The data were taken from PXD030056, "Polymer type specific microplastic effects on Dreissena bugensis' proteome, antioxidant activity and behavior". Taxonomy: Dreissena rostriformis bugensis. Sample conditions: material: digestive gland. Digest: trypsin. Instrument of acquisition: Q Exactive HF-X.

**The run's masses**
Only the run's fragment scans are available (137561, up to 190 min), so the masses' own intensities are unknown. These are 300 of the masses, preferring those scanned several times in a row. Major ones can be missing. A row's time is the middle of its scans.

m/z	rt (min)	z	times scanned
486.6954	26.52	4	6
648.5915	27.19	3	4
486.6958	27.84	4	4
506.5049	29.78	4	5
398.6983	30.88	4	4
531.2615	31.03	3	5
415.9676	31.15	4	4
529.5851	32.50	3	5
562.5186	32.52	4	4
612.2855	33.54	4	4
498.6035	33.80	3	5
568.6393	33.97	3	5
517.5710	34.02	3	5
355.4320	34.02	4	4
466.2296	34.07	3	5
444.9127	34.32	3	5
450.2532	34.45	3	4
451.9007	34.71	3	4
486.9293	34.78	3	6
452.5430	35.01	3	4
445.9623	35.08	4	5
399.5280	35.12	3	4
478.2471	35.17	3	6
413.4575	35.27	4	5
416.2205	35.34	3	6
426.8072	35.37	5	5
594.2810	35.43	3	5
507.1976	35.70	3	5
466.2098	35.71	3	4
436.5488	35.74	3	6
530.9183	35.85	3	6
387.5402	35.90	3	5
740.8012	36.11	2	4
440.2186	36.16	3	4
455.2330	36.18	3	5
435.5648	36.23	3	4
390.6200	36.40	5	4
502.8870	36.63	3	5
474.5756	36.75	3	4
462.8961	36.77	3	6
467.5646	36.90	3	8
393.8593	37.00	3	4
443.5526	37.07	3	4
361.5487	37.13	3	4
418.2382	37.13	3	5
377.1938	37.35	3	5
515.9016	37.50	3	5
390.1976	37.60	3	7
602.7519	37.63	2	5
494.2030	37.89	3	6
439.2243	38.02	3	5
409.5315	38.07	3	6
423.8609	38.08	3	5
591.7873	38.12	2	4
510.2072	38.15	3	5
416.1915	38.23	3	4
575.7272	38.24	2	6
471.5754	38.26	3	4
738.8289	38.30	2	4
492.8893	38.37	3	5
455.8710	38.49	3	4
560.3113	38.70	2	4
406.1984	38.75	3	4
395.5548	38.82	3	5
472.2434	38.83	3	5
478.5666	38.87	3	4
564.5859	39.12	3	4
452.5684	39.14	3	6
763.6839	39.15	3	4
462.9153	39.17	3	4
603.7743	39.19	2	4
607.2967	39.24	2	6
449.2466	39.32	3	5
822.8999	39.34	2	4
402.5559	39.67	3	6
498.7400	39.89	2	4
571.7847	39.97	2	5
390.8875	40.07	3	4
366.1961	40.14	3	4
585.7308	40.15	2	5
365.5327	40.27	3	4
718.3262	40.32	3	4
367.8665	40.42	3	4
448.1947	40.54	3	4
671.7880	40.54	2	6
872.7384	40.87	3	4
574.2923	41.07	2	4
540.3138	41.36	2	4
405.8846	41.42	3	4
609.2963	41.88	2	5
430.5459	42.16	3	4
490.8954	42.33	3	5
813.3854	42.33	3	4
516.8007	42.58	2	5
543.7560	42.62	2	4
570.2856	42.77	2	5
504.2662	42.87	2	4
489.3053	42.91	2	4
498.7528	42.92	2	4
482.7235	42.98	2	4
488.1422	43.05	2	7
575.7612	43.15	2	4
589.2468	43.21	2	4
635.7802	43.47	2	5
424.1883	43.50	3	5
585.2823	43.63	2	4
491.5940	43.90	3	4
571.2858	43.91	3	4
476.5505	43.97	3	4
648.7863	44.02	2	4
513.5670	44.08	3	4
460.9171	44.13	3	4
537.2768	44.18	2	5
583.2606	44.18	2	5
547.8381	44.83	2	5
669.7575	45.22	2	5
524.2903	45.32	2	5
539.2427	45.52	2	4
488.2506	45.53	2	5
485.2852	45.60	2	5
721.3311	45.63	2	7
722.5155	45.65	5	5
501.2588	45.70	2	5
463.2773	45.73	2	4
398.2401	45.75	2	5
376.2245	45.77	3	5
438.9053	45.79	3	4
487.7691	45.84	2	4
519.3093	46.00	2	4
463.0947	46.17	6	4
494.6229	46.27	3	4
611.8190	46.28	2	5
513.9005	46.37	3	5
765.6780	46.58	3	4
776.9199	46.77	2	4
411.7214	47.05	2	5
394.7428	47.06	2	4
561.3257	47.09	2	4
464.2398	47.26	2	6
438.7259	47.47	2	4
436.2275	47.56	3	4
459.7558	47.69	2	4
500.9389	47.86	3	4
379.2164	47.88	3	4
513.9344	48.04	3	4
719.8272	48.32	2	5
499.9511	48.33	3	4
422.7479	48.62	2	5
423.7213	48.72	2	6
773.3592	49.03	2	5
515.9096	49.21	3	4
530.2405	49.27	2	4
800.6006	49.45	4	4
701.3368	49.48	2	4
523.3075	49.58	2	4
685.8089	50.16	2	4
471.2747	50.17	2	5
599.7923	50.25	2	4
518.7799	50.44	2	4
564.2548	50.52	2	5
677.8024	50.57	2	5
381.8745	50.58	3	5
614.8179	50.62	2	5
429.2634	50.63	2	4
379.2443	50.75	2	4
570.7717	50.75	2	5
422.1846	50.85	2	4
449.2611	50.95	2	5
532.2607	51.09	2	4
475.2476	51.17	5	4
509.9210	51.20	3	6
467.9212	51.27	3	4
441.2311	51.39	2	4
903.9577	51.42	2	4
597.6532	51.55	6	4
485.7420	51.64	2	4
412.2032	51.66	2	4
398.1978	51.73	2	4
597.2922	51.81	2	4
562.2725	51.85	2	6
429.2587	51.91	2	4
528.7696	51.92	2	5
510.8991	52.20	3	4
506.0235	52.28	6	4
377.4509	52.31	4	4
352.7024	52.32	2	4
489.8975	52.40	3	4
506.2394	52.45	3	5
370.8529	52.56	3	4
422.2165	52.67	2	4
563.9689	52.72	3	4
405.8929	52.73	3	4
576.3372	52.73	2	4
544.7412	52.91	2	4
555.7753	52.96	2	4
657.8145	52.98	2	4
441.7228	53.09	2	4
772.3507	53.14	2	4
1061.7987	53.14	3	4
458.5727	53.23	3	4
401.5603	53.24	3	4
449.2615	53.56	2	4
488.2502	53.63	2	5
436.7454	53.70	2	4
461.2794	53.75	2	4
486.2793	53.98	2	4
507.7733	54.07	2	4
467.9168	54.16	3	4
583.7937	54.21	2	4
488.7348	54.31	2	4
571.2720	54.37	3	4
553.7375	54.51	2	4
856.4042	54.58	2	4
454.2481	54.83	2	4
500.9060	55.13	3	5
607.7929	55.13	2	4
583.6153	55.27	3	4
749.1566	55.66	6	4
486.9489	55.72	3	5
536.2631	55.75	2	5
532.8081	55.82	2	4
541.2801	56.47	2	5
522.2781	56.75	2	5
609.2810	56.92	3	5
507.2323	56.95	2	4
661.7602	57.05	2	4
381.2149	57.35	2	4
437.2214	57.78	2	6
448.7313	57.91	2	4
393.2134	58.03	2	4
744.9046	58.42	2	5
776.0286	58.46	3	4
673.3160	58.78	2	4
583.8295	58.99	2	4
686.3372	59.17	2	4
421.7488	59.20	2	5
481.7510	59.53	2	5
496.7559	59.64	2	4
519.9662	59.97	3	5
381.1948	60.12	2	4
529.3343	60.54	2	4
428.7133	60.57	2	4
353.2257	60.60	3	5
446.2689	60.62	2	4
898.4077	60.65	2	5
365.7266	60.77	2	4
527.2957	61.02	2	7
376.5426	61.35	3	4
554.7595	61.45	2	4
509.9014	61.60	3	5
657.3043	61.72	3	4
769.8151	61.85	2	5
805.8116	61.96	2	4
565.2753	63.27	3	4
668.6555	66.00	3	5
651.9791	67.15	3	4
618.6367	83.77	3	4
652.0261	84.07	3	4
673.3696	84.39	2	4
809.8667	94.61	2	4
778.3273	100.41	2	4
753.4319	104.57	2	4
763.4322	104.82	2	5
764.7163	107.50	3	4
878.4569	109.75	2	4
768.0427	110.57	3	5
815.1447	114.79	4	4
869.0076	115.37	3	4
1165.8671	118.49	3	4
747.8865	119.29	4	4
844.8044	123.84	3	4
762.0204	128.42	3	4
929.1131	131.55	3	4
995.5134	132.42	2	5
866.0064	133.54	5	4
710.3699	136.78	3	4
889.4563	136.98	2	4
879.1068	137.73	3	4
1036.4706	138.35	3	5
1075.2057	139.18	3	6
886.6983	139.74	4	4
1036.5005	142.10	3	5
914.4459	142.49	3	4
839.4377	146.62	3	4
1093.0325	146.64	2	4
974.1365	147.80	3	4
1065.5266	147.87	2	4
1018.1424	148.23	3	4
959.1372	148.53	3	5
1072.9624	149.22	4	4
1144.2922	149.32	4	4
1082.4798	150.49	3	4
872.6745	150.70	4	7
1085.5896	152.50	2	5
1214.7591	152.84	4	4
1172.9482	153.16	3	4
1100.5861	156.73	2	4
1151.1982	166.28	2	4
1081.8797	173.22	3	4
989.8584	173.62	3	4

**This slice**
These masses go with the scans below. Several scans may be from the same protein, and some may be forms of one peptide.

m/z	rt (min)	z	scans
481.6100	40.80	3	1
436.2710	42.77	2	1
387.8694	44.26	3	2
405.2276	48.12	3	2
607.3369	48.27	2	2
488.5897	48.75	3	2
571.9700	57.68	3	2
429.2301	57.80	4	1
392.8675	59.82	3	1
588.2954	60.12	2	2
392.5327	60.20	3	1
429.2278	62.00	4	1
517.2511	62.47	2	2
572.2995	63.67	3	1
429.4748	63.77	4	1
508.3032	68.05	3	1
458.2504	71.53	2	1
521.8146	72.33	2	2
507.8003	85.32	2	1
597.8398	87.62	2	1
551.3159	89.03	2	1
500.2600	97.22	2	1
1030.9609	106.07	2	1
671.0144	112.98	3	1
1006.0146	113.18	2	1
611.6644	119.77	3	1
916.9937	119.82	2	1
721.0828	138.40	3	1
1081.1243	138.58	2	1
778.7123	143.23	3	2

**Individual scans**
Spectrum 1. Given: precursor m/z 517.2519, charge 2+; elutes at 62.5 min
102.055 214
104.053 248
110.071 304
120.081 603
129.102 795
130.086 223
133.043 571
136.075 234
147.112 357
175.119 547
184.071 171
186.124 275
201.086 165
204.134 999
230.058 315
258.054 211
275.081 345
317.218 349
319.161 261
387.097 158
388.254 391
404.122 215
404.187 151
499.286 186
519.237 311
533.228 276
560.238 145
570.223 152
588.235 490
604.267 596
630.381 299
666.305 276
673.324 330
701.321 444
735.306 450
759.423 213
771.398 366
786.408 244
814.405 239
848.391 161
ID: C(cam)NEIEAIGK
Chance of being right: 99%
Protein: FZ domain-containing protein (DPMN_184163, A0A9D4DKD5, Dreissena polymorpha)
Assigned peaks:
ion	m/z
imm. E	102.055
y1-H2O	129.102
y1-NH3	130.086
a1	133.043
y1	147.112
y2-H2O	186.124
y2	204.134
b2-NH3	258.054
b2	275.081
y3	317.218
b3-NH3	387.097
y4	388.254
b3	404.122
y5-H2O	499.286
y6	630.381
y7	759.423
Apparently also in the isolation window: DRDNSLLMAENDR/3 at m/z 516.91, with y1 175.119, y3 404.187, y4 533.228, b5 588.235, y5 604.267, b6 701.321, y6 735.306, b7 814.405, y7 848.391

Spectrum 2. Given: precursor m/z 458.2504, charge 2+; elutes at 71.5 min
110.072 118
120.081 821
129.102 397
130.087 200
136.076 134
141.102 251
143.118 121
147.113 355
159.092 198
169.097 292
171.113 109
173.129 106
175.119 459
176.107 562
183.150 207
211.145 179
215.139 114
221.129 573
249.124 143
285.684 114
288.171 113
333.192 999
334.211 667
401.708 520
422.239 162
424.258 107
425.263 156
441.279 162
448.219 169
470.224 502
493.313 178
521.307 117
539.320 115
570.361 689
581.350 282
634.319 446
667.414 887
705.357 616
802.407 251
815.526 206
ID: LPASVDWK
Chance of being right: 99%
Protein: Cathepsin L (DPMN_072783, A0A9D4BXY3, Dreissena polymorpha)
Assigned peaks:
ion	m/z
y1-H2O	129.102
y1-NH3	130.087
y1	147.113
imm. W	159.092
a2	183.150
b2	211.145
y2	333.192
y7^2	401.708
y3	448.219
int PASVD	470.224
y5	634.319
y6	705.357
y7	802.407

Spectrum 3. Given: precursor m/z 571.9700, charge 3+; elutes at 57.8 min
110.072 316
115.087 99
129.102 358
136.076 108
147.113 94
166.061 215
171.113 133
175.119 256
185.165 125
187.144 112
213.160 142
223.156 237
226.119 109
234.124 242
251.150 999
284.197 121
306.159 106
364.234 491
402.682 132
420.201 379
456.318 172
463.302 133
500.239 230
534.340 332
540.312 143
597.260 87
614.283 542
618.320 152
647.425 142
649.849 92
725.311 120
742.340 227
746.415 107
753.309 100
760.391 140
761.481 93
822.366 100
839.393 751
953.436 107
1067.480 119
ID: LHLVALNNPQNGHMR
Chance of being right: 99%
Protein: FZ domain-containing protein (DPMN_184163, A0A9D4DKD5, Dreissena polymorpha)
Assigned peaks:
ion	m/z
imm. H	110.072
int VA	171.113
y1	175.119
int LV-CO	185.165
int LV	213.160
a2	223.156
int PQ	226.119
b2	251.150
int LVA	284.197
y2	306.159
b3	364.234
y7^2	420.201
b4	463.302
y4	500.239
b5	534.340
y5-NH3	597.260
y5	614.283
b6	647.425
y6-NH3	725.311
y6	742.340
y7-NH3	822.366
y7	839.393
y8	953.436
y9	1067.480

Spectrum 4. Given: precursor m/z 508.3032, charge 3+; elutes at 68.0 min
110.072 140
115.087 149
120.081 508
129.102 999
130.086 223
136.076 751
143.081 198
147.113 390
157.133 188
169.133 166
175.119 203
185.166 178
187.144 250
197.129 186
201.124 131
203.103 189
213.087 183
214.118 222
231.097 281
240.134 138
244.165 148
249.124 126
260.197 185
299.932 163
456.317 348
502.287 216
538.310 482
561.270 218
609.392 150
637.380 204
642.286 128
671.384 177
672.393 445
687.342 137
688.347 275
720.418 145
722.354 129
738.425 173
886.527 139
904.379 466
ID: RPVQGVTISEPVIK
Chance of being right: 99%
Protein: FZ domain-containing protein (DPMN_184163, A0A9D4DKD5, Dreissena polymorpha)
Assigned peaks:
ion	m/z
y1-H2O	129.102
y1-NH3	130.086
y1	147.113
y2	260.197
y4	456.317
b5	538.310
b6	637.380
y6	672.393
b7-H2O	720.418
b7	738.425
y8	886.527

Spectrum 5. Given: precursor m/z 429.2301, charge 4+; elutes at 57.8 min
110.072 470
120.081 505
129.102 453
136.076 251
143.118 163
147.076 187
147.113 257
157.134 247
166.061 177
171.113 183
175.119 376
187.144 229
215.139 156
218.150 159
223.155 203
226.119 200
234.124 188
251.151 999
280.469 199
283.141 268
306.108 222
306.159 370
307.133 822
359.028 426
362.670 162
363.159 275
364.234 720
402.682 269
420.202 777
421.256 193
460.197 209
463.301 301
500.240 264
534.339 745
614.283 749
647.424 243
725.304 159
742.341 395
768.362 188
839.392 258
The same neutral mass as scan 3, in a different charge state and at about the same time. The peaks in common include scan 3's b6, y1, y2, y4, y5, y6, y7 and y7^2.
ID: LHLVALNNPQNGHMR
Chance of being right: 99%
Protein: FZ domain-containing protein (DPMN_184163, A0A9D4DKD5, Dreissena polymorpha)
Assigned peaks:
ion	m/z
imm. H	110.072
int VA-CO	143.118
int VA	171.113
y1	175.119
a2	223.155
int PQ	226.119
b2	251.151
y7^3	280.469
y2	306.159
y6-NH3^2	363.159
b3	364.234
y7^2	420.202
int HLVA	421.256
b4	463.301
y4	500.240
b5	534.339
y5	614.283
b6	647.424
y6	742.341
y7	839.392

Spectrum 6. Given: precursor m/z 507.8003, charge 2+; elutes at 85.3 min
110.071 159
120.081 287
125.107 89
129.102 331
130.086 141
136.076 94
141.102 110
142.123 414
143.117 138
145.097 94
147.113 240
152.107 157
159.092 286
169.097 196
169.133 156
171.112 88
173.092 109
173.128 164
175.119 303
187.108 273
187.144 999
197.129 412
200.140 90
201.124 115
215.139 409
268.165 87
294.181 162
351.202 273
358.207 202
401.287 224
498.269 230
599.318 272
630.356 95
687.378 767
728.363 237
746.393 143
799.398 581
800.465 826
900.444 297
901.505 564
ID: ITLGNDLIR
Chance of being right: 99%
Protein: FZ domain-containing protein (DPMN_184163, A0A9D4DKD5, Dreissena polymorpha)
Assigned peaks:
ion	m/z
int LG-CO	143.117
int LG	171.112
y1	175.119
a2	187.144
b2-H2O	197.129
b2	215.139
y3	401.287
y5	630.356
y6	687.378
y7	800.465
y8	901.505

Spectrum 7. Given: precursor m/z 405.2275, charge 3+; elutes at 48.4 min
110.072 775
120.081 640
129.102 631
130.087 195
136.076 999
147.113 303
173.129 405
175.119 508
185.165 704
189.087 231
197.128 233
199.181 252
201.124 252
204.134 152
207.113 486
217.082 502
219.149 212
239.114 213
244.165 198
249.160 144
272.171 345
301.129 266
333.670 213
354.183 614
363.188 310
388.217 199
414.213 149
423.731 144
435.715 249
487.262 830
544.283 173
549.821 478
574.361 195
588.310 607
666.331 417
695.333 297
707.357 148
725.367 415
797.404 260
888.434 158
ID: VILYHTPNTR
Chance of being right: 99%
Protein: FZ domain-containing protein (DPMN_184163, A0A9D4DKD5, Dreissena polymorpha)
Assigned peaks:
ion	m/z
imm. H	110.072
imm. Y	136.076
y1	175.119
a2	185.165
int HT	239.114
int YH	301.129
y6-H2O^2	354.183
y6^2	363.188
int LYH	414.213
y7-H2O^2	435.715
y4	487.262
y5	588.310
y6-H2O	707.357
y6	725.367
y7	888.434

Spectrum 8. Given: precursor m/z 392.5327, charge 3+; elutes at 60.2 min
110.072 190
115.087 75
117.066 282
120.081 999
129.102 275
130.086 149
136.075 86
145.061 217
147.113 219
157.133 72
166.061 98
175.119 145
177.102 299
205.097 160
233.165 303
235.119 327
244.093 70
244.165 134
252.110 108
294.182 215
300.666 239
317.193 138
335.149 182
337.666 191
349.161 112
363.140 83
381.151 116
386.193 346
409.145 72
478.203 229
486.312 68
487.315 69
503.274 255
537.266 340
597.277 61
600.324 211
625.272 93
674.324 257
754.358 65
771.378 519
ID: SGFIPHNEFK
Chance of being right: 99%
Protein: FZ domain-containing protein (DPMN_184163, A0A9D4DKD5, Dreissena polymorpha)
Assigned peaks:
ion	m/z
imm. H	110.072
a2	117.066
imm. F	120.081
y1-H2O	129.102
y1-NH3	130.086
b2	145.061
y1	147.113
int GF-CO	177.102
int GF	205.097
int PH	235.119
int NE	244.093
int HN	252.110
y2	294.182
y5^2	337.666
int PHN	349.161
int HNE-H2O	363.140
int HNE	381.151
y6^2	386.193
int PHNE	478.203
y4	537.266
int PHNEF	625.272
y5	674.324
y6-NH3	754.358
y6	771.378

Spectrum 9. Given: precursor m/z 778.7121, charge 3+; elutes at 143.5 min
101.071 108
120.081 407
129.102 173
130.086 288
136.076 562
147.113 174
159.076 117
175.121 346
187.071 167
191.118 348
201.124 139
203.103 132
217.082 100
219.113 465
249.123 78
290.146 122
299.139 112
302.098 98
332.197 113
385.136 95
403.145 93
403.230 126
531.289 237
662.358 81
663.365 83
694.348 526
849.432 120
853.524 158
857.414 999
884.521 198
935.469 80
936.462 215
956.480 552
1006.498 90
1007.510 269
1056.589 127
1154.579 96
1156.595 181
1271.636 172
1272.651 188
ID: AFLSSSDQNLDSLVYYQLDR
Chance of being right: 99%
Protein: FZ domain-containing protein (DPMN_184163, A0A9D4DKD5, Dreissena polymorpha)
Assigned peaks:
ion	m/z
imm. Q	101.071
imm. F	120.081
imm. Y	136.076
y1	175.121
a2	191.118
int LS	201.124
b2	219.113
y2	290.146
b3	332.197
y3	403.230
y4	531.289
y5	694.348
y6	857.414
y7	956.480
y9	1156.595
y10	1271.636

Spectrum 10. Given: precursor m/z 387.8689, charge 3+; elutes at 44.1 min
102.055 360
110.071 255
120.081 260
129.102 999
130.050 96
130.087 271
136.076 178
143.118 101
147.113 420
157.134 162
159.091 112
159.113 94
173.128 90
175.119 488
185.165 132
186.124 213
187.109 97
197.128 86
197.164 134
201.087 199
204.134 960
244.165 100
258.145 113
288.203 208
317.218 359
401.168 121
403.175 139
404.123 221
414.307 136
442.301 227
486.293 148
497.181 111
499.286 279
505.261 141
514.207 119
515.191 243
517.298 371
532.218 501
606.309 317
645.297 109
Compared with scan 1, the neutral mass is about 128.10 Da heavier. Recurring here: that scan's y1, y2 and y3. Moved by the same mass: that scan's b2 to 403.175 (b3 here), b3 to 532.218 (b4 here).
ID: KC(cam)NEIEAIGK
Chance of being right: 99%
Protein: FZ domain-containing protein (DPMN_184163, A0A9D4DKD5, Dreissena polymorpha)
Assigned peaks:
ion	m/z
imm. E	102.055
y1-H2O	129.102
y1-NH3	130.087
y1	147.113
y3^2	159.113
y2-H2O	186.124
y2-NH3	187.109
int EA	201.087
y2	204.134
y3	317.218
b3	403.175
int C(cam)NE	404.123
y5-H2O	499.286
b4-H2O	514.207
b4-NH3	515.191
y5	517.298
b4	532.218
b5	645.297

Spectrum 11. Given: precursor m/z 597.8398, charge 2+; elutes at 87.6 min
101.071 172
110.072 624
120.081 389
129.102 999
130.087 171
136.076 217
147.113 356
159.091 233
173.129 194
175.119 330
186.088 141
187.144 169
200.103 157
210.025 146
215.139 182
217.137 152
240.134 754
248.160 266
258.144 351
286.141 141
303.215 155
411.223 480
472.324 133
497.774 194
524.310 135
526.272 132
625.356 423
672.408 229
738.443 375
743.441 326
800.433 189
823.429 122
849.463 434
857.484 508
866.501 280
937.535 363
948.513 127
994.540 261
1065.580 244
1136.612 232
ID: GSLAQLTIYTK
Chance of being right: 99%
Protein: a variant or close relative of FZ domain-containing protein (DPMN_184163, A0A9D4DKD5, Dreissena polymorpha)
Assigned peaks:
ion	m/z
imm. Q	101.071
y1-H2O	129.102
y1-NH3	130.087
imm. Y	136.076
y1	147.113
int LT-CO	187.144
int AQ	200.103
int LT	215.139
b3-H2O	240.134
y2	248.160
b3	258.144
y3	411.223
y4	524.310
y5	625.356
y6	738.443
y7-NH3	849.463
y7	866.501
y8	937.535

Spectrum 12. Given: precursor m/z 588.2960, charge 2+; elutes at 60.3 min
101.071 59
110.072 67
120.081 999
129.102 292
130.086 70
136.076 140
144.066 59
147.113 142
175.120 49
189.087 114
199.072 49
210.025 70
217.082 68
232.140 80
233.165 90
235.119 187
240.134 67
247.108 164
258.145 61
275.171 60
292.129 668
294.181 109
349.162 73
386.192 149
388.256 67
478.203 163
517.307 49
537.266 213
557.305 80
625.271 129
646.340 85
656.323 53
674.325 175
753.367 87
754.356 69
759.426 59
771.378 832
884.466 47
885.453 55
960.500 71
The same neutral mass as scan 8, at another charge and at about the same time. Shared peaks include scan 8's y1, y2, y4, y5, y6 and y6^2.
ID: SGFIPHNEFK
Chance of being right: 99%
Protein: FZ domain-containing protein (DPMN_184163, A0A9D4DKD5, Dreissena polymorpha)
Assigned peaks:
ion	m/z
imm. H	110.072
imm. F	120.081
y1-H2O	129.102
y1-NH3	130.086
y1	147.113
int PH	235.119
b3	292.129
y2	294.181
int PHN	349.162
y6^2	386.192
int PHNE	478.203
y4	537.266
int PHNEF	625.271
y5	674.325
b7	753.367
y6-NH3	754.356
y6	771.378
y7	884.466

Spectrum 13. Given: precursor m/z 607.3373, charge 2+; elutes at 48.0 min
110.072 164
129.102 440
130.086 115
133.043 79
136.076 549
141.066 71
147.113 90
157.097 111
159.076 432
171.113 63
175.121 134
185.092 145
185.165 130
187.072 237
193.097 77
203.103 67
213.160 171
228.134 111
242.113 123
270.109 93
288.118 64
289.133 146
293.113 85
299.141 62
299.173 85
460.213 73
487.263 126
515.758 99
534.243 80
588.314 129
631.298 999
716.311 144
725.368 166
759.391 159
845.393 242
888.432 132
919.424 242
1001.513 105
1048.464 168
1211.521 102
The same neutral mass as scan 7, at another charge and at about the same time. Shared peaks include that scan's y1, y4, y5, y6 and y7.
ID: VILYHTPNTR
Chance of being right: 99%
Protein: FZ domain-containing protein (DPMN_184163, A0A9D4DKD5, Dreissena polymorpha)
Assigned peaks:
ion	m/z
imm. H	110.072
imm. Y	136.076
y1	175.121
a2	185.165
b2	213.160
y4	487.263
y5	588.314
y6	725.368
y7	888.432
y8	1001.513
Apparently also in the isolation window: DATTGYYEC(cam)KPQC(cam)AR/3 at m/z 607.26, with b2 187.072, b3 288.118, y4 534.243, y5 631.298, y6 759.391, y7 919.424, y8 1048.464

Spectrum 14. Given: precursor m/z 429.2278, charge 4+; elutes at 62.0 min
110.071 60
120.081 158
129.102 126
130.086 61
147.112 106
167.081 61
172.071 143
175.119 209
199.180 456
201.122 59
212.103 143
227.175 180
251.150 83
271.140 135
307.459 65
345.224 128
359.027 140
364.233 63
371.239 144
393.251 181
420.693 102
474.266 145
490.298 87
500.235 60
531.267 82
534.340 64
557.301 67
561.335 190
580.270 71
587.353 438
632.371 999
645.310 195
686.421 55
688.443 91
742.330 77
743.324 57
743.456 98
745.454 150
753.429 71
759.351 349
Same neutral mass as scan 3, at another charge, but 4 min later. Recurring here: that scan's b2, b3, b5, y1, y4 and y6.
ID: LHLVALNNPQNGHMR
Chance of being right: 90%
Protein: FZ domain-containing protein (DPMN_184163, A0A9D4DKD5, Dreissena polymorpha)
Assigned peaks:
ion	m/z
imm. H	110.071
y1	175.119
b2	251.150
b3	364.233
y4	500.235
b5	534.340
y6	742.330
b7-H2O	743.456

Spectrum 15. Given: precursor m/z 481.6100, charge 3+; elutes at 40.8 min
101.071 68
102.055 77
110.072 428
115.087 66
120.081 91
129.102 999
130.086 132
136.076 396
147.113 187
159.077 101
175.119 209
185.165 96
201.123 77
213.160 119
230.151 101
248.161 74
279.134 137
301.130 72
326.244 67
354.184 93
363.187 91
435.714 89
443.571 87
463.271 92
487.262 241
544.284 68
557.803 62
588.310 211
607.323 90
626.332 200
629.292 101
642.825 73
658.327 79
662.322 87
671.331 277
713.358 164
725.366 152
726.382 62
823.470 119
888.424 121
Relative to scan 7, the neutral mass is about 229.15 Da heavier. Shared peaks include that scan's y1, y4, y5, y6, y6^2 and y7.
ID: TKVILYHTPNTR
Chance of being right: 99%
Protein: FZ domain-containing protein (DPMN_184163, A0A9D4DKD5, Dreissena polymorpha)
Assigned peaks:
ion	m/z
imm. H	110.072
imm. Y	136.076
y1	175.119
b2	230.151
int VIL	326.244
y6-H2O^2	354.184
y6^2	363.187
y7-H2O^2	435.714
y4	487.262
y9^2	557.803
y5	588.310
b11-NH3^2	626.332
y6	725.366
y7	888.424

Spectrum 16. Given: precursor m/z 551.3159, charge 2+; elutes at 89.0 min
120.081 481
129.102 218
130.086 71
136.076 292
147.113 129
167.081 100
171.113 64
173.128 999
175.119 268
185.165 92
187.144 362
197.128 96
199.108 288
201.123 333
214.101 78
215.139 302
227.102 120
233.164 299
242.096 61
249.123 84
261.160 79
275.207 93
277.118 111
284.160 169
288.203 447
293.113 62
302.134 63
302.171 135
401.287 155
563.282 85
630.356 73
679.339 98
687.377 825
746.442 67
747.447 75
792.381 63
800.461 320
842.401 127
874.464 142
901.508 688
Against scan 6, this peptide measures about 87.03 Da heavier. The peaks in common include that scan's y1, y3, y5, y6, y7 and y8. Shifted by that mass: that scan's b2 to 302.171 (b3 here).
ID: SITLGNDLIR
Chance of being right: 99%
Protein: FZ domain-containing protein (DPMN_184163, A0A9D4DKD5, Dreissena polymorpha)
Assigned peaks:
ion	m/z
int LG	171.113
a2	173.128
y1	175.119
int IT-CO	187.144
int IT-H2O	197.128
b2	201.123
int IT	215.139
b3-H2O	284.160
y2	288.203
b3	302.171
y3	401.287
y5	630.356
y6	687.377
y7	800.461
y8	901.508

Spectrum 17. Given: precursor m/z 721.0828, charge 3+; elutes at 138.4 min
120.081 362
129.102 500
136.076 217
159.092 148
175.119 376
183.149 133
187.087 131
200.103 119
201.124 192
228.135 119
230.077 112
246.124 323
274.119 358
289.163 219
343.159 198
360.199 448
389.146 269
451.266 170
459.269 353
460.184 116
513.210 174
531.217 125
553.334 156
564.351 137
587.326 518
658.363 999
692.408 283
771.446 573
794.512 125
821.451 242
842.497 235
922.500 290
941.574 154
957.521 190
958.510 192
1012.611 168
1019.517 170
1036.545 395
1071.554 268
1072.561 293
ID: no peptide assigned

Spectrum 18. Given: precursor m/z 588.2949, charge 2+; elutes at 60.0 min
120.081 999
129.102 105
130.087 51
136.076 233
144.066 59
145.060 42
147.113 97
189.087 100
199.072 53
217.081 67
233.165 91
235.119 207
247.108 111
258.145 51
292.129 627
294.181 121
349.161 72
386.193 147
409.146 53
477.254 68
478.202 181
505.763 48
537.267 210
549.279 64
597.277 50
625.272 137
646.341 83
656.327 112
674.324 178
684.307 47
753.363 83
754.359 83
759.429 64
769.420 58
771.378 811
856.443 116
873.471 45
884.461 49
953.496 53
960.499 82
Same neutral mass as scan 8, in a different charge state and at about the same time. Recurring here: scan 8's b2, y1, y2, y4, y5, y6 and y6^2.
ID: SGFIPHNEFK
Chance of being right: 99%
Protein: FZ domain-containing protein (DPMN_184163, A0A9D4DKD5, Dreissena polymorpha)
Assigned peaks:
ion	m/z
imm. F	120.081
y1-H2O	129.102
y1-NH3	130.087
b2	145.060
y1	147.113
int PH	235.119
b3	292.129
y2	294.181
int PHN	349.161
y6^2	386.193
int PHNE	478.202
y4	537.267
int PHNEF	625.272
y5	674.324
b7	753.363
y6	771.378
y7	884.461

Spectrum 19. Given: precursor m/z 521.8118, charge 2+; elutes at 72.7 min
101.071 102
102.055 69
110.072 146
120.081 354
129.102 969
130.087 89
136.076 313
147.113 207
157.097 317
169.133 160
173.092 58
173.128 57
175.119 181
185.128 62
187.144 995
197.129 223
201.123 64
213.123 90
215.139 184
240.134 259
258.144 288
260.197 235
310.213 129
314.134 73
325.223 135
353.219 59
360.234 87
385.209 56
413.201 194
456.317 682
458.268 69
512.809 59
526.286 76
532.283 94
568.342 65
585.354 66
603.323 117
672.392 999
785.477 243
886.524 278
Relative to scan 4, the neutral mass is about 480.28 Da lighter. The peaks in common include that scan's y1, y2, y4, y6 and y8. Moved by the same mass: that scan's b6 to 157.097 (b2 here), b7 to 258.144 (b3 here).
ID: GVTISEPVIK
Chance of being right: 99%
Protein: FZ domain-containing protein (DPMN_184163, A0A9D4DKD5, Dreissena polymorpha)
Assigned peaks:
ion	m/z
imm. E	102.055
a2	129.102
y1-NH3	130.087
y1	147.113
b2	157.097
int PV-CO	169.133
int VT-CO	173.128
int TI-CO	187.144
int PV	197.129
int VT	201.123
int TI	215.139
b3-H2O	240.134
b3	258.144
y2	260.197
int PVI	310.213
int SEP	314.134
b4-H2O	353.219
int SEPV	413.201
y4	456.317
parent-H2O^2	512.809
y5	585.354
y6	672.392
y7	785.477
y8	886.524

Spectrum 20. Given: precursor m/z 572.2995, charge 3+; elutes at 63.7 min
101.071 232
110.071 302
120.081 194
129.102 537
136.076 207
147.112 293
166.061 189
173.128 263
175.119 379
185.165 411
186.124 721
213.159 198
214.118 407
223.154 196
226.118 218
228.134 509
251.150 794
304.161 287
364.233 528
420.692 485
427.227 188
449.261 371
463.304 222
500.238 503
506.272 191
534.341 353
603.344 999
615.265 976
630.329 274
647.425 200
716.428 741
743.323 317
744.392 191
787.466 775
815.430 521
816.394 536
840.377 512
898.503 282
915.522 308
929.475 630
Relative to scan 5, the neutral mass is about 0.99 Da heavier. The peaks in common include that scan's b2, b3, b4, b5, b6, y1 and y4. Shifted by that mass, divided by the ion's charge: scan 5's y5 to 615.265, y6 to 743.323, y7 to 840.377, y7^2 to 420.692.
ID: LHLVALNNPQN(deam)GHMR
Chance of being right: 99%
Protein: FZ domain-containing protein (DPMN_184163, A0A9D4DKD5, Dreissena polymorpha)
Assigned peaks:
ion	m/z
imm. Q	101.071
imm. H	110.071
y1	175.119
a2	223.154
b2	251.150
b3	364.233
y7^2	420.692
b4	463.304
y4	500.238
b5	534.341
y5	615.265
b6	647.425
y6	743.323
y7	840.377

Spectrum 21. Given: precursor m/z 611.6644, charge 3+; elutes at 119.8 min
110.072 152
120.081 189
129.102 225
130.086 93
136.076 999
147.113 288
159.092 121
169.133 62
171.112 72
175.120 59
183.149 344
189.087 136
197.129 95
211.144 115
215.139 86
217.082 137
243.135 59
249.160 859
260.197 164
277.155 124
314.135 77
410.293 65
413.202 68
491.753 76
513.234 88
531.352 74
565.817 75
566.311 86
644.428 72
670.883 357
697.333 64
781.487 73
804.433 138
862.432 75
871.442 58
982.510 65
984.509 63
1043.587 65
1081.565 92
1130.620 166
ID: YISEPLSDFHITAVLK
Chance of being right: 99%
Protein: a variant or close relative of FZ domain-containing protein (DPMN_184163, A0A9D4DKD5, Dreissena polymorpha)
Assigned peaks:
ion	m/z
imm. H	110.072
imm. F	120.081
y1-H2O	129.102
y1-NH3	130.086
imm. Y	136.076
y1	147.113
int AV	171.112
int PL-CO	183.149
int SE-CO	189.087
int IT-H2O	197.129
int PL	211.144
int IT	215.139
int SE	217.082
a2	249.160
y2	260.197
b2	277.155
int SEP	314.135
int PLSD	413.202
y5	531.352
y10^2	565.817
y6	644.428
y12^2	670.883
int PLSDFH	697.333
y7	781.487
y9	1043.587
y10	1130.620

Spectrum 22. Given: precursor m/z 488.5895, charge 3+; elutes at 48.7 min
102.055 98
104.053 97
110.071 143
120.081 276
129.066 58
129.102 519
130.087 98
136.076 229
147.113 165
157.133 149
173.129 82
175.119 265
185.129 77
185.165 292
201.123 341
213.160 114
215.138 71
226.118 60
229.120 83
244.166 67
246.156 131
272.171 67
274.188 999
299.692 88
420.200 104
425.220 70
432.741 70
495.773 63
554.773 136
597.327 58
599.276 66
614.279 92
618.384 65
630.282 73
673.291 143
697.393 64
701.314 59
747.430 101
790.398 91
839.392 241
Relative to scan 3, this peptide measures about 250.14 Da lighter. The peaks in common include that scan's y1, y5, y7 and y7^2. Shifted by that mass: scan 3's b4 to 213.160 (b2 here).
ID: LVALNNPQNGHMR
Chance of being right: 65%
Protein: FZ domain-containing protein (DPMN_184163, A0A9D4DKD5, Dreissena polymorpha), if the peptide is right
Assigned peaks:
ion	m/z
imm. M	104.053
imm. H	110.071
y1	175.119
a2	185.165
b2	213.160
y7^2	420.200
y5	614.279
y7	839.392

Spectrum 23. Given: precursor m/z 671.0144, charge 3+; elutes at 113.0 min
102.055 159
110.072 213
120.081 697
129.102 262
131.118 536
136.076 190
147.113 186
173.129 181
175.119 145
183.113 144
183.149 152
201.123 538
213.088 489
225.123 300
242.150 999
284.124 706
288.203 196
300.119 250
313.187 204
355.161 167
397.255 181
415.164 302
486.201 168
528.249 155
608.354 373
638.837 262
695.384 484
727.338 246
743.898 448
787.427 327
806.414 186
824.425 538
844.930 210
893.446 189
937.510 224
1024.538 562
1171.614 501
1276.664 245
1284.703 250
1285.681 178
ID: LQAPDAMLFSIESPNHLK
Chance of being right: 99%
Protein: FZ domain-containing protein (DPMN_184163, A0A9D4DKD5, Dreissena polymorpha)
Assigned peaks:
ion	m/z
imm. E	102.055
imm. H	110.072
imm. F	120.081
y1-H2O	129.102
y1	147.113
int SI-CO	173.129
int SI-H2O	183.113
int SI	201.123
int PD	213.088
b2-NH3	225.123
b2	242.150
int APD	284.124
b3	313.187
int APDA	355.161
y3	397.255
int PDAM	415.164
int PDAML	528.249
y5	608.354
y6	695.384
b7	727.338
y13^2	743.898
y7-H2O	806.414
y7	824.425
y8	937.510
y9	1024.538
y10	1171.614
y11	1284.703

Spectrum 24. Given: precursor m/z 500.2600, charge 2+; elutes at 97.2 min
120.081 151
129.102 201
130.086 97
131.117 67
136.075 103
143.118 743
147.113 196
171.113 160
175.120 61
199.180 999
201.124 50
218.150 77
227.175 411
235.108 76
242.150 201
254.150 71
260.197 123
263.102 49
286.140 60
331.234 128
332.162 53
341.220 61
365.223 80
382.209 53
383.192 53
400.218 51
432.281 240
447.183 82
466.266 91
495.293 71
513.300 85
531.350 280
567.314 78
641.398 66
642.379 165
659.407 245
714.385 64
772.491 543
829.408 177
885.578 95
ID: GIDFTTFAK
Chance of being right: 99%
Protein: FZ domain-containing protein (DPMN_184163, A0A9D4DKD5, Dreissena polymorpha)
Assigned peaks:
ion	m/z
imm. F	120.081
y1-H2O	129.102
y1-NH3	130.086
a2	143.118
y1	147.113
b2	171.113
y2-NH3	201.124
y2	218.150
b3	286.140
y4	466.266
y5	567.314
y6	714.385
y7	829.408

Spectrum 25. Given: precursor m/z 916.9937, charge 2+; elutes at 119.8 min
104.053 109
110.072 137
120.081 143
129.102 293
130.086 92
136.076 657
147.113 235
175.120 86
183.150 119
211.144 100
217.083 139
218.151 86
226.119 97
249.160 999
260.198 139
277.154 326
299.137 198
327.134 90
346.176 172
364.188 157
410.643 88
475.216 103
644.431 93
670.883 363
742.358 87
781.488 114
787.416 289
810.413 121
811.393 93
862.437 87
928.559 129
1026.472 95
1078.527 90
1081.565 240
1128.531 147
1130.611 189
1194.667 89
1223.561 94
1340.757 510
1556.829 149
The same neutral mass as scan 21, at another charge and at about the same time. Recurring here: that scan's b2, y1, y2, y6, y7, y10 and y12^2.
ID: YISEPLSDFHITAVLK
Chance of being right: 99%
Protein: a variant or close relative of FZ domain-containing protein (DPMN_184163, A0A9D4DKD5, Dreissena polymorpha)
Assigned peaks:
ion	m/z
imm. H	110.072
imm. F	120.081
y1-H2O	129.102
y1-NH3	130.086
imm. Y	136.076
y1	147.113
int PL-CO	183.150
int PL	211.144
int SE	217.083
a2	249.160
y2	260.198
b2	277.154
b3-H2O	346.176
b3	364.188
b4-H2O	475.216
y6	644.431
y12^2	670.883
y7	781.488
y8	928.559
y10	1130.611
y12	1340.757
y14	1556.829

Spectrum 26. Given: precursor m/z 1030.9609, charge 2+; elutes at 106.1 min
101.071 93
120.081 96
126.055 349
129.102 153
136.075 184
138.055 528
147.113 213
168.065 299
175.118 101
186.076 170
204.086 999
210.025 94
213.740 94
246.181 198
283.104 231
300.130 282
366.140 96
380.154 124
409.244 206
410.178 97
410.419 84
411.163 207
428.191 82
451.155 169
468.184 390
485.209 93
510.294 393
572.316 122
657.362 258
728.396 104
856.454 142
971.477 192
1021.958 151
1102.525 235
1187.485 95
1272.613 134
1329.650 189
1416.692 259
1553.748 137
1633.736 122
ID: QGNQGC(cam)SGGLMDQAFTYVK
Chance of being right: 99%
Protein: Cathepsin L (DPMN_072783, A0A9D4BXY3, Dreissena polymorpha)
Assigned peaks:
ion	m/z
a1	101.071
imm. F	120.081
y1-H2O	129.102
imm. Y	136.075
y1	147.113
y2	246.181
b3-NH3	283.104
b3	300.130
y3	409.244
b4-H2O	410.178
b4-NH3	411.163
b4	428.191
b5-NH3	468.184
b5	485.209
y4	510.294
y5	657.362
y6	728.396
y7	856.454
y8	971.477
parent-H2O^2	1021.958
y9	1102.525
y11	1272.613
y12	1329.650
y13	1416.692
y15	1633.736

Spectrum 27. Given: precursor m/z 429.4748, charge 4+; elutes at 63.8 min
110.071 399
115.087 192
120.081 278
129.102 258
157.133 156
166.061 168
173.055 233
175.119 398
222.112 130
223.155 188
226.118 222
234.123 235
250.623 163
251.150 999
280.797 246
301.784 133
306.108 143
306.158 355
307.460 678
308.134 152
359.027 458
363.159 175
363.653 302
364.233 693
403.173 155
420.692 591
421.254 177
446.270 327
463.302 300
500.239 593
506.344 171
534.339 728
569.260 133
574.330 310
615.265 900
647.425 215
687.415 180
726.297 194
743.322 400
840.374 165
Same neutral mass as scan 20, in a different charge state and at about the same time. Shared peaks include scan 20's b5, b6, y1, y4, y5, y6, y7 and y7^2.
ID: LHLVALNNPQN(deam)GHMR
Chance of being right: 99%
Protein: FZ domain-containing protein (DPMN_184163, A0A9D4DKD5, Dreissena polymorpha)
Assigned peaks:
ion	m/z
imm. H	110.071
int N(deam)G	173.055
y1	175.119
y3^2	222.112
a2	223.155
int PQ	226.118
y4^2	250.623
b2	251.150
y7^3	280.797
y2	306.158
y5^2	308.134
y6-NH3^2	363.653
b3	364.233
y7^2	420.692
int HLVA	421.254
b4	463.302
y4	500.239
a5	506.344
b5	534.339
y5	615.265
b6	647.425
y6-NH3	726.297
y6	743.322
y7	840.374

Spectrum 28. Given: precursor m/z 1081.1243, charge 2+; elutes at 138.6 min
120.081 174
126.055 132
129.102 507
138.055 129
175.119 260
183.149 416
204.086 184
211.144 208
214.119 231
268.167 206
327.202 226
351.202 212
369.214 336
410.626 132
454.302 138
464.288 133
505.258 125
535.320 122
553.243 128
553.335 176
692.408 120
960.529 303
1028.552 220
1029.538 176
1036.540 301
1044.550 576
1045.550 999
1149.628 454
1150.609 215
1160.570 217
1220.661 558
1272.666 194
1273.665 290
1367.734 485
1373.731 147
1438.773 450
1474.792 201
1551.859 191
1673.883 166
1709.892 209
ID: KIPIGTLAFALNTE(me)QVYIR
Chance of being right: 30%
Protein: FZ domain-containing protein (DPMN_184163, A0A9D4DKD5, Dreissena polymorpha), if the peptide is right
Assigned peaks:
ion	m/z
imm. F	120.081
y1	175.119
int PIG	268.167
int PIGT	369.214
int PIGTLA	553.335
y17^2	960.529
y8	1036.540
y9	1149.628
y10	1220.661
y11	1367.734
y12	1438.773
y13	1551.859

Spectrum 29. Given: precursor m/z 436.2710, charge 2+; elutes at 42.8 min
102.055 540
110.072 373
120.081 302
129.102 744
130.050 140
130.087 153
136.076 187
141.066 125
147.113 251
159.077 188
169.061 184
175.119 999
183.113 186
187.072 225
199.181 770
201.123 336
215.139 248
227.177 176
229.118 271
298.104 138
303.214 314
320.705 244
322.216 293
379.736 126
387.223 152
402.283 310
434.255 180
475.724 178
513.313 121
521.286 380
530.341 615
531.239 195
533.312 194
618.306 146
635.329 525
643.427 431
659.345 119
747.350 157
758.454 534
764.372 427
ID: LDIQVKR
Chance of being right: 99%
Protein: FZ domain-containing protein (DPMN_184163, A0A9D4DKD5, Dreissena polymorpha)
Assigned peaks:
ion	m/z
y1	175.119
a2	201.123
b2	229.118
y2	303.214
y5^2	322.216
y3	402.283
y4-NH3	513.313
y4	530.341
y5	643.427
y6	758.454
Apparently also in the isolation window: LLEGEENSMKR/3 at m/z 435.89, with b2 227.177, y3 434.255, y4 521.286, y5 635.329, y6 764.372

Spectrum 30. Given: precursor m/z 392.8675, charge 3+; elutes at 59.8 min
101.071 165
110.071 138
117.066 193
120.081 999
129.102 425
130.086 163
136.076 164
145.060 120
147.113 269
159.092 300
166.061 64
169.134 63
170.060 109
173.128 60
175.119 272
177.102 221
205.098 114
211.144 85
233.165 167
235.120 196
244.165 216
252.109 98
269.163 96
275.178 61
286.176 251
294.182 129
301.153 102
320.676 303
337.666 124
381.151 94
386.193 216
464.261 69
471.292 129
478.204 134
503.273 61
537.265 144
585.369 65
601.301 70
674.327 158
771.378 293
ID: SGFIPHNEFK as its M+1 isotope
Chance of being right: 99%
Protein: FZ domain-containing protein (DPMN_184163, A0A9D4DKD5, Dreissena polymorpha)
Assigned peaks:
ion	m/z
imm. H	110.071
a2	117.066
imm. F	120.081
y1-H2O	129.102
y1-NH3	130.086
b2	145.060
y1	147.113
int GF-CO	177.102
int GF	205.098
int IP	211.144
int PH	235.120
int HN	252.109
y2	294.182
y5^2	337.666
int HNE	381.151
y6^2	386.193
int PHNE	478.204
y4	537.265
y5	674.327
y6	771.378

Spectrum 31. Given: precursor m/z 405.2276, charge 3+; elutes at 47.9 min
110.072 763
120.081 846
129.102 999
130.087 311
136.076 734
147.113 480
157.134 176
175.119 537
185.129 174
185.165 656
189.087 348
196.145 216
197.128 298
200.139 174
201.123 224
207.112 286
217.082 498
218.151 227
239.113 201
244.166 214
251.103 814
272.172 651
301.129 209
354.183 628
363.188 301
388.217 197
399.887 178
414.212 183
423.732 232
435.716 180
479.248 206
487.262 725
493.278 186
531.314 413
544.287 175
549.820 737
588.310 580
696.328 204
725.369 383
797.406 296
The same precursor as scan 7 and at about the same time. Recurring here: scan 7's y1, y4, y5, y6 and y6^2.
ID: VILYHTPNTR
Chance of being right: 90%
Protein: FZ domain-containing protein (DPMN_184163, A0A9D4DKD5, Dreissena polymorpha)
Assigned peaks:
ion	m/z
imm. H	110.072
imm. Y	136.076
y1	175.119
a2	185.165
y6-H2O^2	354.183
y6^2	363.188
int LYH	414.212
y7-H2O^2	435.716
y4	487.262
y5	588.310
y6	725.369

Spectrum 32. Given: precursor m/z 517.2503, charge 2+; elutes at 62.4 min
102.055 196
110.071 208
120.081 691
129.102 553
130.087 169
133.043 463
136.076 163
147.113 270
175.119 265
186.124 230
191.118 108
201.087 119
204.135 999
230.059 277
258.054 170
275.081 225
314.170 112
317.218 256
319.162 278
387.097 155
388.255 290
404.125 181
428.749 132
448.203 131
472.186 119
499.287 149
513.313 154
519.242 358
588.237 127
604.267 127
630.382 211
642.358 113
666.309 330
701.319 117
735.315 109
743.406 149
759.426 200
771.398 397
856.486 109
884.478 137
The same precursor as scan 1 and at about the same time. Shared peaks include that scan's b2, b3, y1, y2, y3, y4, y6 and y7.
ID: C(cam)NEIEAIGK
Chance of being right: 99%
Protein: FZ domain-containing protein (DPMN_184163, A0A9D4DKD5, Dreissena polymorpha)
Assigned peaks:
ion	m/z
imm. E	102.055
y1-H2O	129.102
y1-NH3	130.087
a1	133.043
y1	147.113
y2-H2O	186.124
y2	204.135
b2-NH3	258.054
b2	275.081
int IEA	314.170
y3	317.218
b3-NH3	387.097
y4	388.255
b3	404.125
y5-H2O	499.287
y6	630.382
y7	759.426
Apparently also in the isolation window: DRDNSLLMAENDR/3 at m/z 516.91, with y1 175.119, b5 588.237, y5 604.267, b6 701.319, y6 735.315

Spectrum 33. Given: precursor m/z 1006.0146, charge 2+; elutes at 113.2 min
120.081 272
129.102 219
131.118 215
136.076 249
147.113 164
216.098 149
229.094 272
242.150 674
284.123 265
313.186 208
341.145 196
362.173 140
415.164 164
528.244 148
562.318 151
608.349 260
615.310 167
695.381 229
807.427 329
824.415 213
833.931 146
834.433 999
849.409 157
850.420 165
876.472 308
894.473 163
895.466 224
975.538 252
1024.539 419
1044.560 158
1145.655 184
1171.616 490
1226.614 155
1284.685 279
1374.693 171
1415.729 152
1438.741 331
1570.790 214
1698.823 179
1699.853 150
The same neutral mass as scan 23, in a different charge state and at about the same time. The peaks in common include that scan's b3, y1, y5, y6, y7, y9, y10 and y11.
ID: LQAPDAMLFSIESPNHLK
Chance of being right: 99%
Protein: FZ domain-containing protein (DPMN_184163, A0A9D4DKD5, Dreissena polymorpha)
Assigned peaks:
ion	m/z
imm. F	120.081
y1-H2O	129.102
y1	147.113
b2	242.150
int APD	284.123
b3	313.186
int PDAM	415.164
int PDAML	528.244
y5	608.349
y6	695.381
y7	824.415
y9	1024.539
y10	1171.616
y11	1284.685
y12	1415.729
y15	1698.823

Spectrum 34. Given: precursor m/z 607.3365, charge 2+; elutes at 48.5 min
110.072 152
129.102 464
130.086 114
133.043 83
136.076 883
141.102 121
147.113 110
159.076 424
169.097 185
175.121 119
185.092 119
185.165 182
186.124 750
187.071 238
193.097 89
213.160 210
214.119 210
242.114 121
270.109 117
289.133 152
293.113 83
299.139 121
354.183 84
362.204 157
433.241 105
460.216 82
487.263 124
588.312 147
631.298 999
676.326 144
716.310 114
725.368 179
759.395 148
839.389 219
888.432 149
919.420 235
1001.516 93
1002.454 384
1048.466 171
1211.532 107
The same precursor as scan 13. The peaks in common include scan 13's b2, y1, y4, y5, y6, y7 and y8.
ID: VILYHTPNTR
Chance of being right: 99%
Protein: FZ domain-containing protein (DPMN_184163, A0A9D4DKD5, Dreissena polymorpha)
Assigned peaks:
ion	m/z
imm. H	110.072
imm. Y	136.076
y1	175.121
a2	185.165
b2	213.160
y6-H2O^2	354.183
y4	487.263
y5	588.312
y6	725.368
y7	888.432
y8	1001.516
Apparently also in the isolation window: DATTGYYEC(cam)KPQC(cam)AR/3 at m/z 607.26, with b2 187.071, y5 631.298, y6 759.395, y7 919.420, y8 1048.466, y9 1211.532

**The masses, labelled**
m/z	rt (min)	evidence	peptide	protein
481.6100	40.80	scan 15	TKVILYHTPNTR	FZ domain-containing protein (A0A9D4DKD5)
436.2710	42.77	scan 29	LDIQVKR	FZ domain-containing protein (A0A9D4DKD5)
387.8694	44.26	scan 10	KC(cam)NEIEAIGK	FZ domain-containing protein (A0A9D4DKD5)
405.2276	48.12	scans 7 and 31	VILYHTPNTR	FZ domain-containing protein (A0A9D4DKD5)
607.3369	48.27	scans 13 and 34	VILYHTPNTR	FZ domain-containing protein (A0A9D4DKD5)
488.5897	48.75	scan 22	LVALNNPQNGHMR (uncertain)	FZ domain-containing protein (A0A9D4DKD5), if the peptide is right
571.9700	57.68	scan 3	LHLVALNNPQNGHMR	FZ domain-containing protein (A0A9D4DKD5)
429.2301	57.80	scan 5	LHLVALNNPQNGHMR	FZ domain-containing protein (A0A9D4DKD5)
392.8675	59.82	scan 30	SGFIPHNEFK as its M+1 isotope	FZ domain-containing protein (A0A9D4DKD5)
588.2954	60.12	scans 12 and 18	SGFIPHNEFK	FZ domain-containing protein (A0A9D4DKD5)
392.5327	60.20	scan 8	SGFIPHNEFK	FZ domain-containing protein (A0A9D4DKD5)
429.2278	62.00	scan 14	LHLVALNNPQNGHMR	FZ domain-containing protein (A0A9D4DKD5)
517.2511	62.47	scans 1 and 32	C(cam)NEIEAIGK	FZ domain-containing protein (A0A9D4DKD5)
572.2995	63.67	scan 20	LHLVALNNPQN(deam)GHMR	FZ domain-containing protein (A0A9D4DKD5)
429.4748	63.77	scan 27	LHLVALNNPQN(deam)GHMR	FZ domain-containing protein (A0A9D4DKD5)
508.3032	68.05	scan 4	RPVQGVTISEPVIK	FZ domain-containing protein (A0A9D4DKD5)
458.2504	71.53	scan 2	LPASVDWK	Cathepsin L (A0A9D4BXY3)
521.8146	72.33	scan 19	GVTISEPVIK	FZ domain-containing protein (A0A9D4DKD5)
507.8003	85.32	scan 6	ITLGNDLIR	FZ domain-containing protein (A0A9D4DKD5)
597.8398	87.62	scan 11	GSLAQLTIYTK	a variant or close relative of FZ domain-containing protein (A0A9D4DKD5)
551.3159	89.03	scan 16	SITLGNDLIR	FZ domain-containing protein (A0A9D4DKD5)
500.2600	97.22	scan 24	GIDFTTFAK	FZ domain-containing protein (A0A9D4DKD5)
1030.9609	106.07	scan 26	QGNQGC(cam)SGGLMDQAFTYVK	Cathepsin L (A0A9D4BXY3)
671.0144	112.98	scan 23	LQAPDAMLFSIESPNHLK	FZ domain-containing protein (A0A9D4DKD5)
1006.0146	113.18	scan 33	LQAPDAMLFSIESPNHLK	FZ domain-containing protein (A0A9D4DKD5)
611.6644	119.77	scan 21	YISEPLSDFHITAVLK	a variant or close relative of FZ domain-containing protein (A0A9D4DKD5)
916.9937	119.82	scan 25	YISEPLSDFHITAVLK	a variant or close relative of FZ domain-containing protein (A0A9D4DKD5)
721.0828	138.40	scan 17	unassigned	-
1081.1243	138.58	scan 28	KIPIGTLAFALNTE(me)QVYIR (only a guess)	FZ domain-containing protein (A0A9D4DKD5), if the peptide is right
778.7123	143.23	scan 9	AFLSSSDQNLDSLVYYQLDR	FZ domain-containing protein (A0A9D4DKD5)

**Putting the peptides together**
- Scans 1, 3, 4, 5, 6, 7, 8, 9, 10, 11, 12, 13, 14, 15, 16, 18, 19, 20, 21, 23, 24, 25, 27, 29, 30, 31, 32, 33 and 34: 16 peptides of FZ domain-containing protein (DPMN_184163, A0A9D4DKD5, Dreissena polymorpha) or of its close relatives. Scans 22 and 28 may belong here too.
- Scans 2 and 26: 2 peptides of Cathepsin L (DPMN_072783, A0A9D4BXY3, Dreissena polymorpha). These scans cover residues 109-116 and 168-186 of its 328 residues.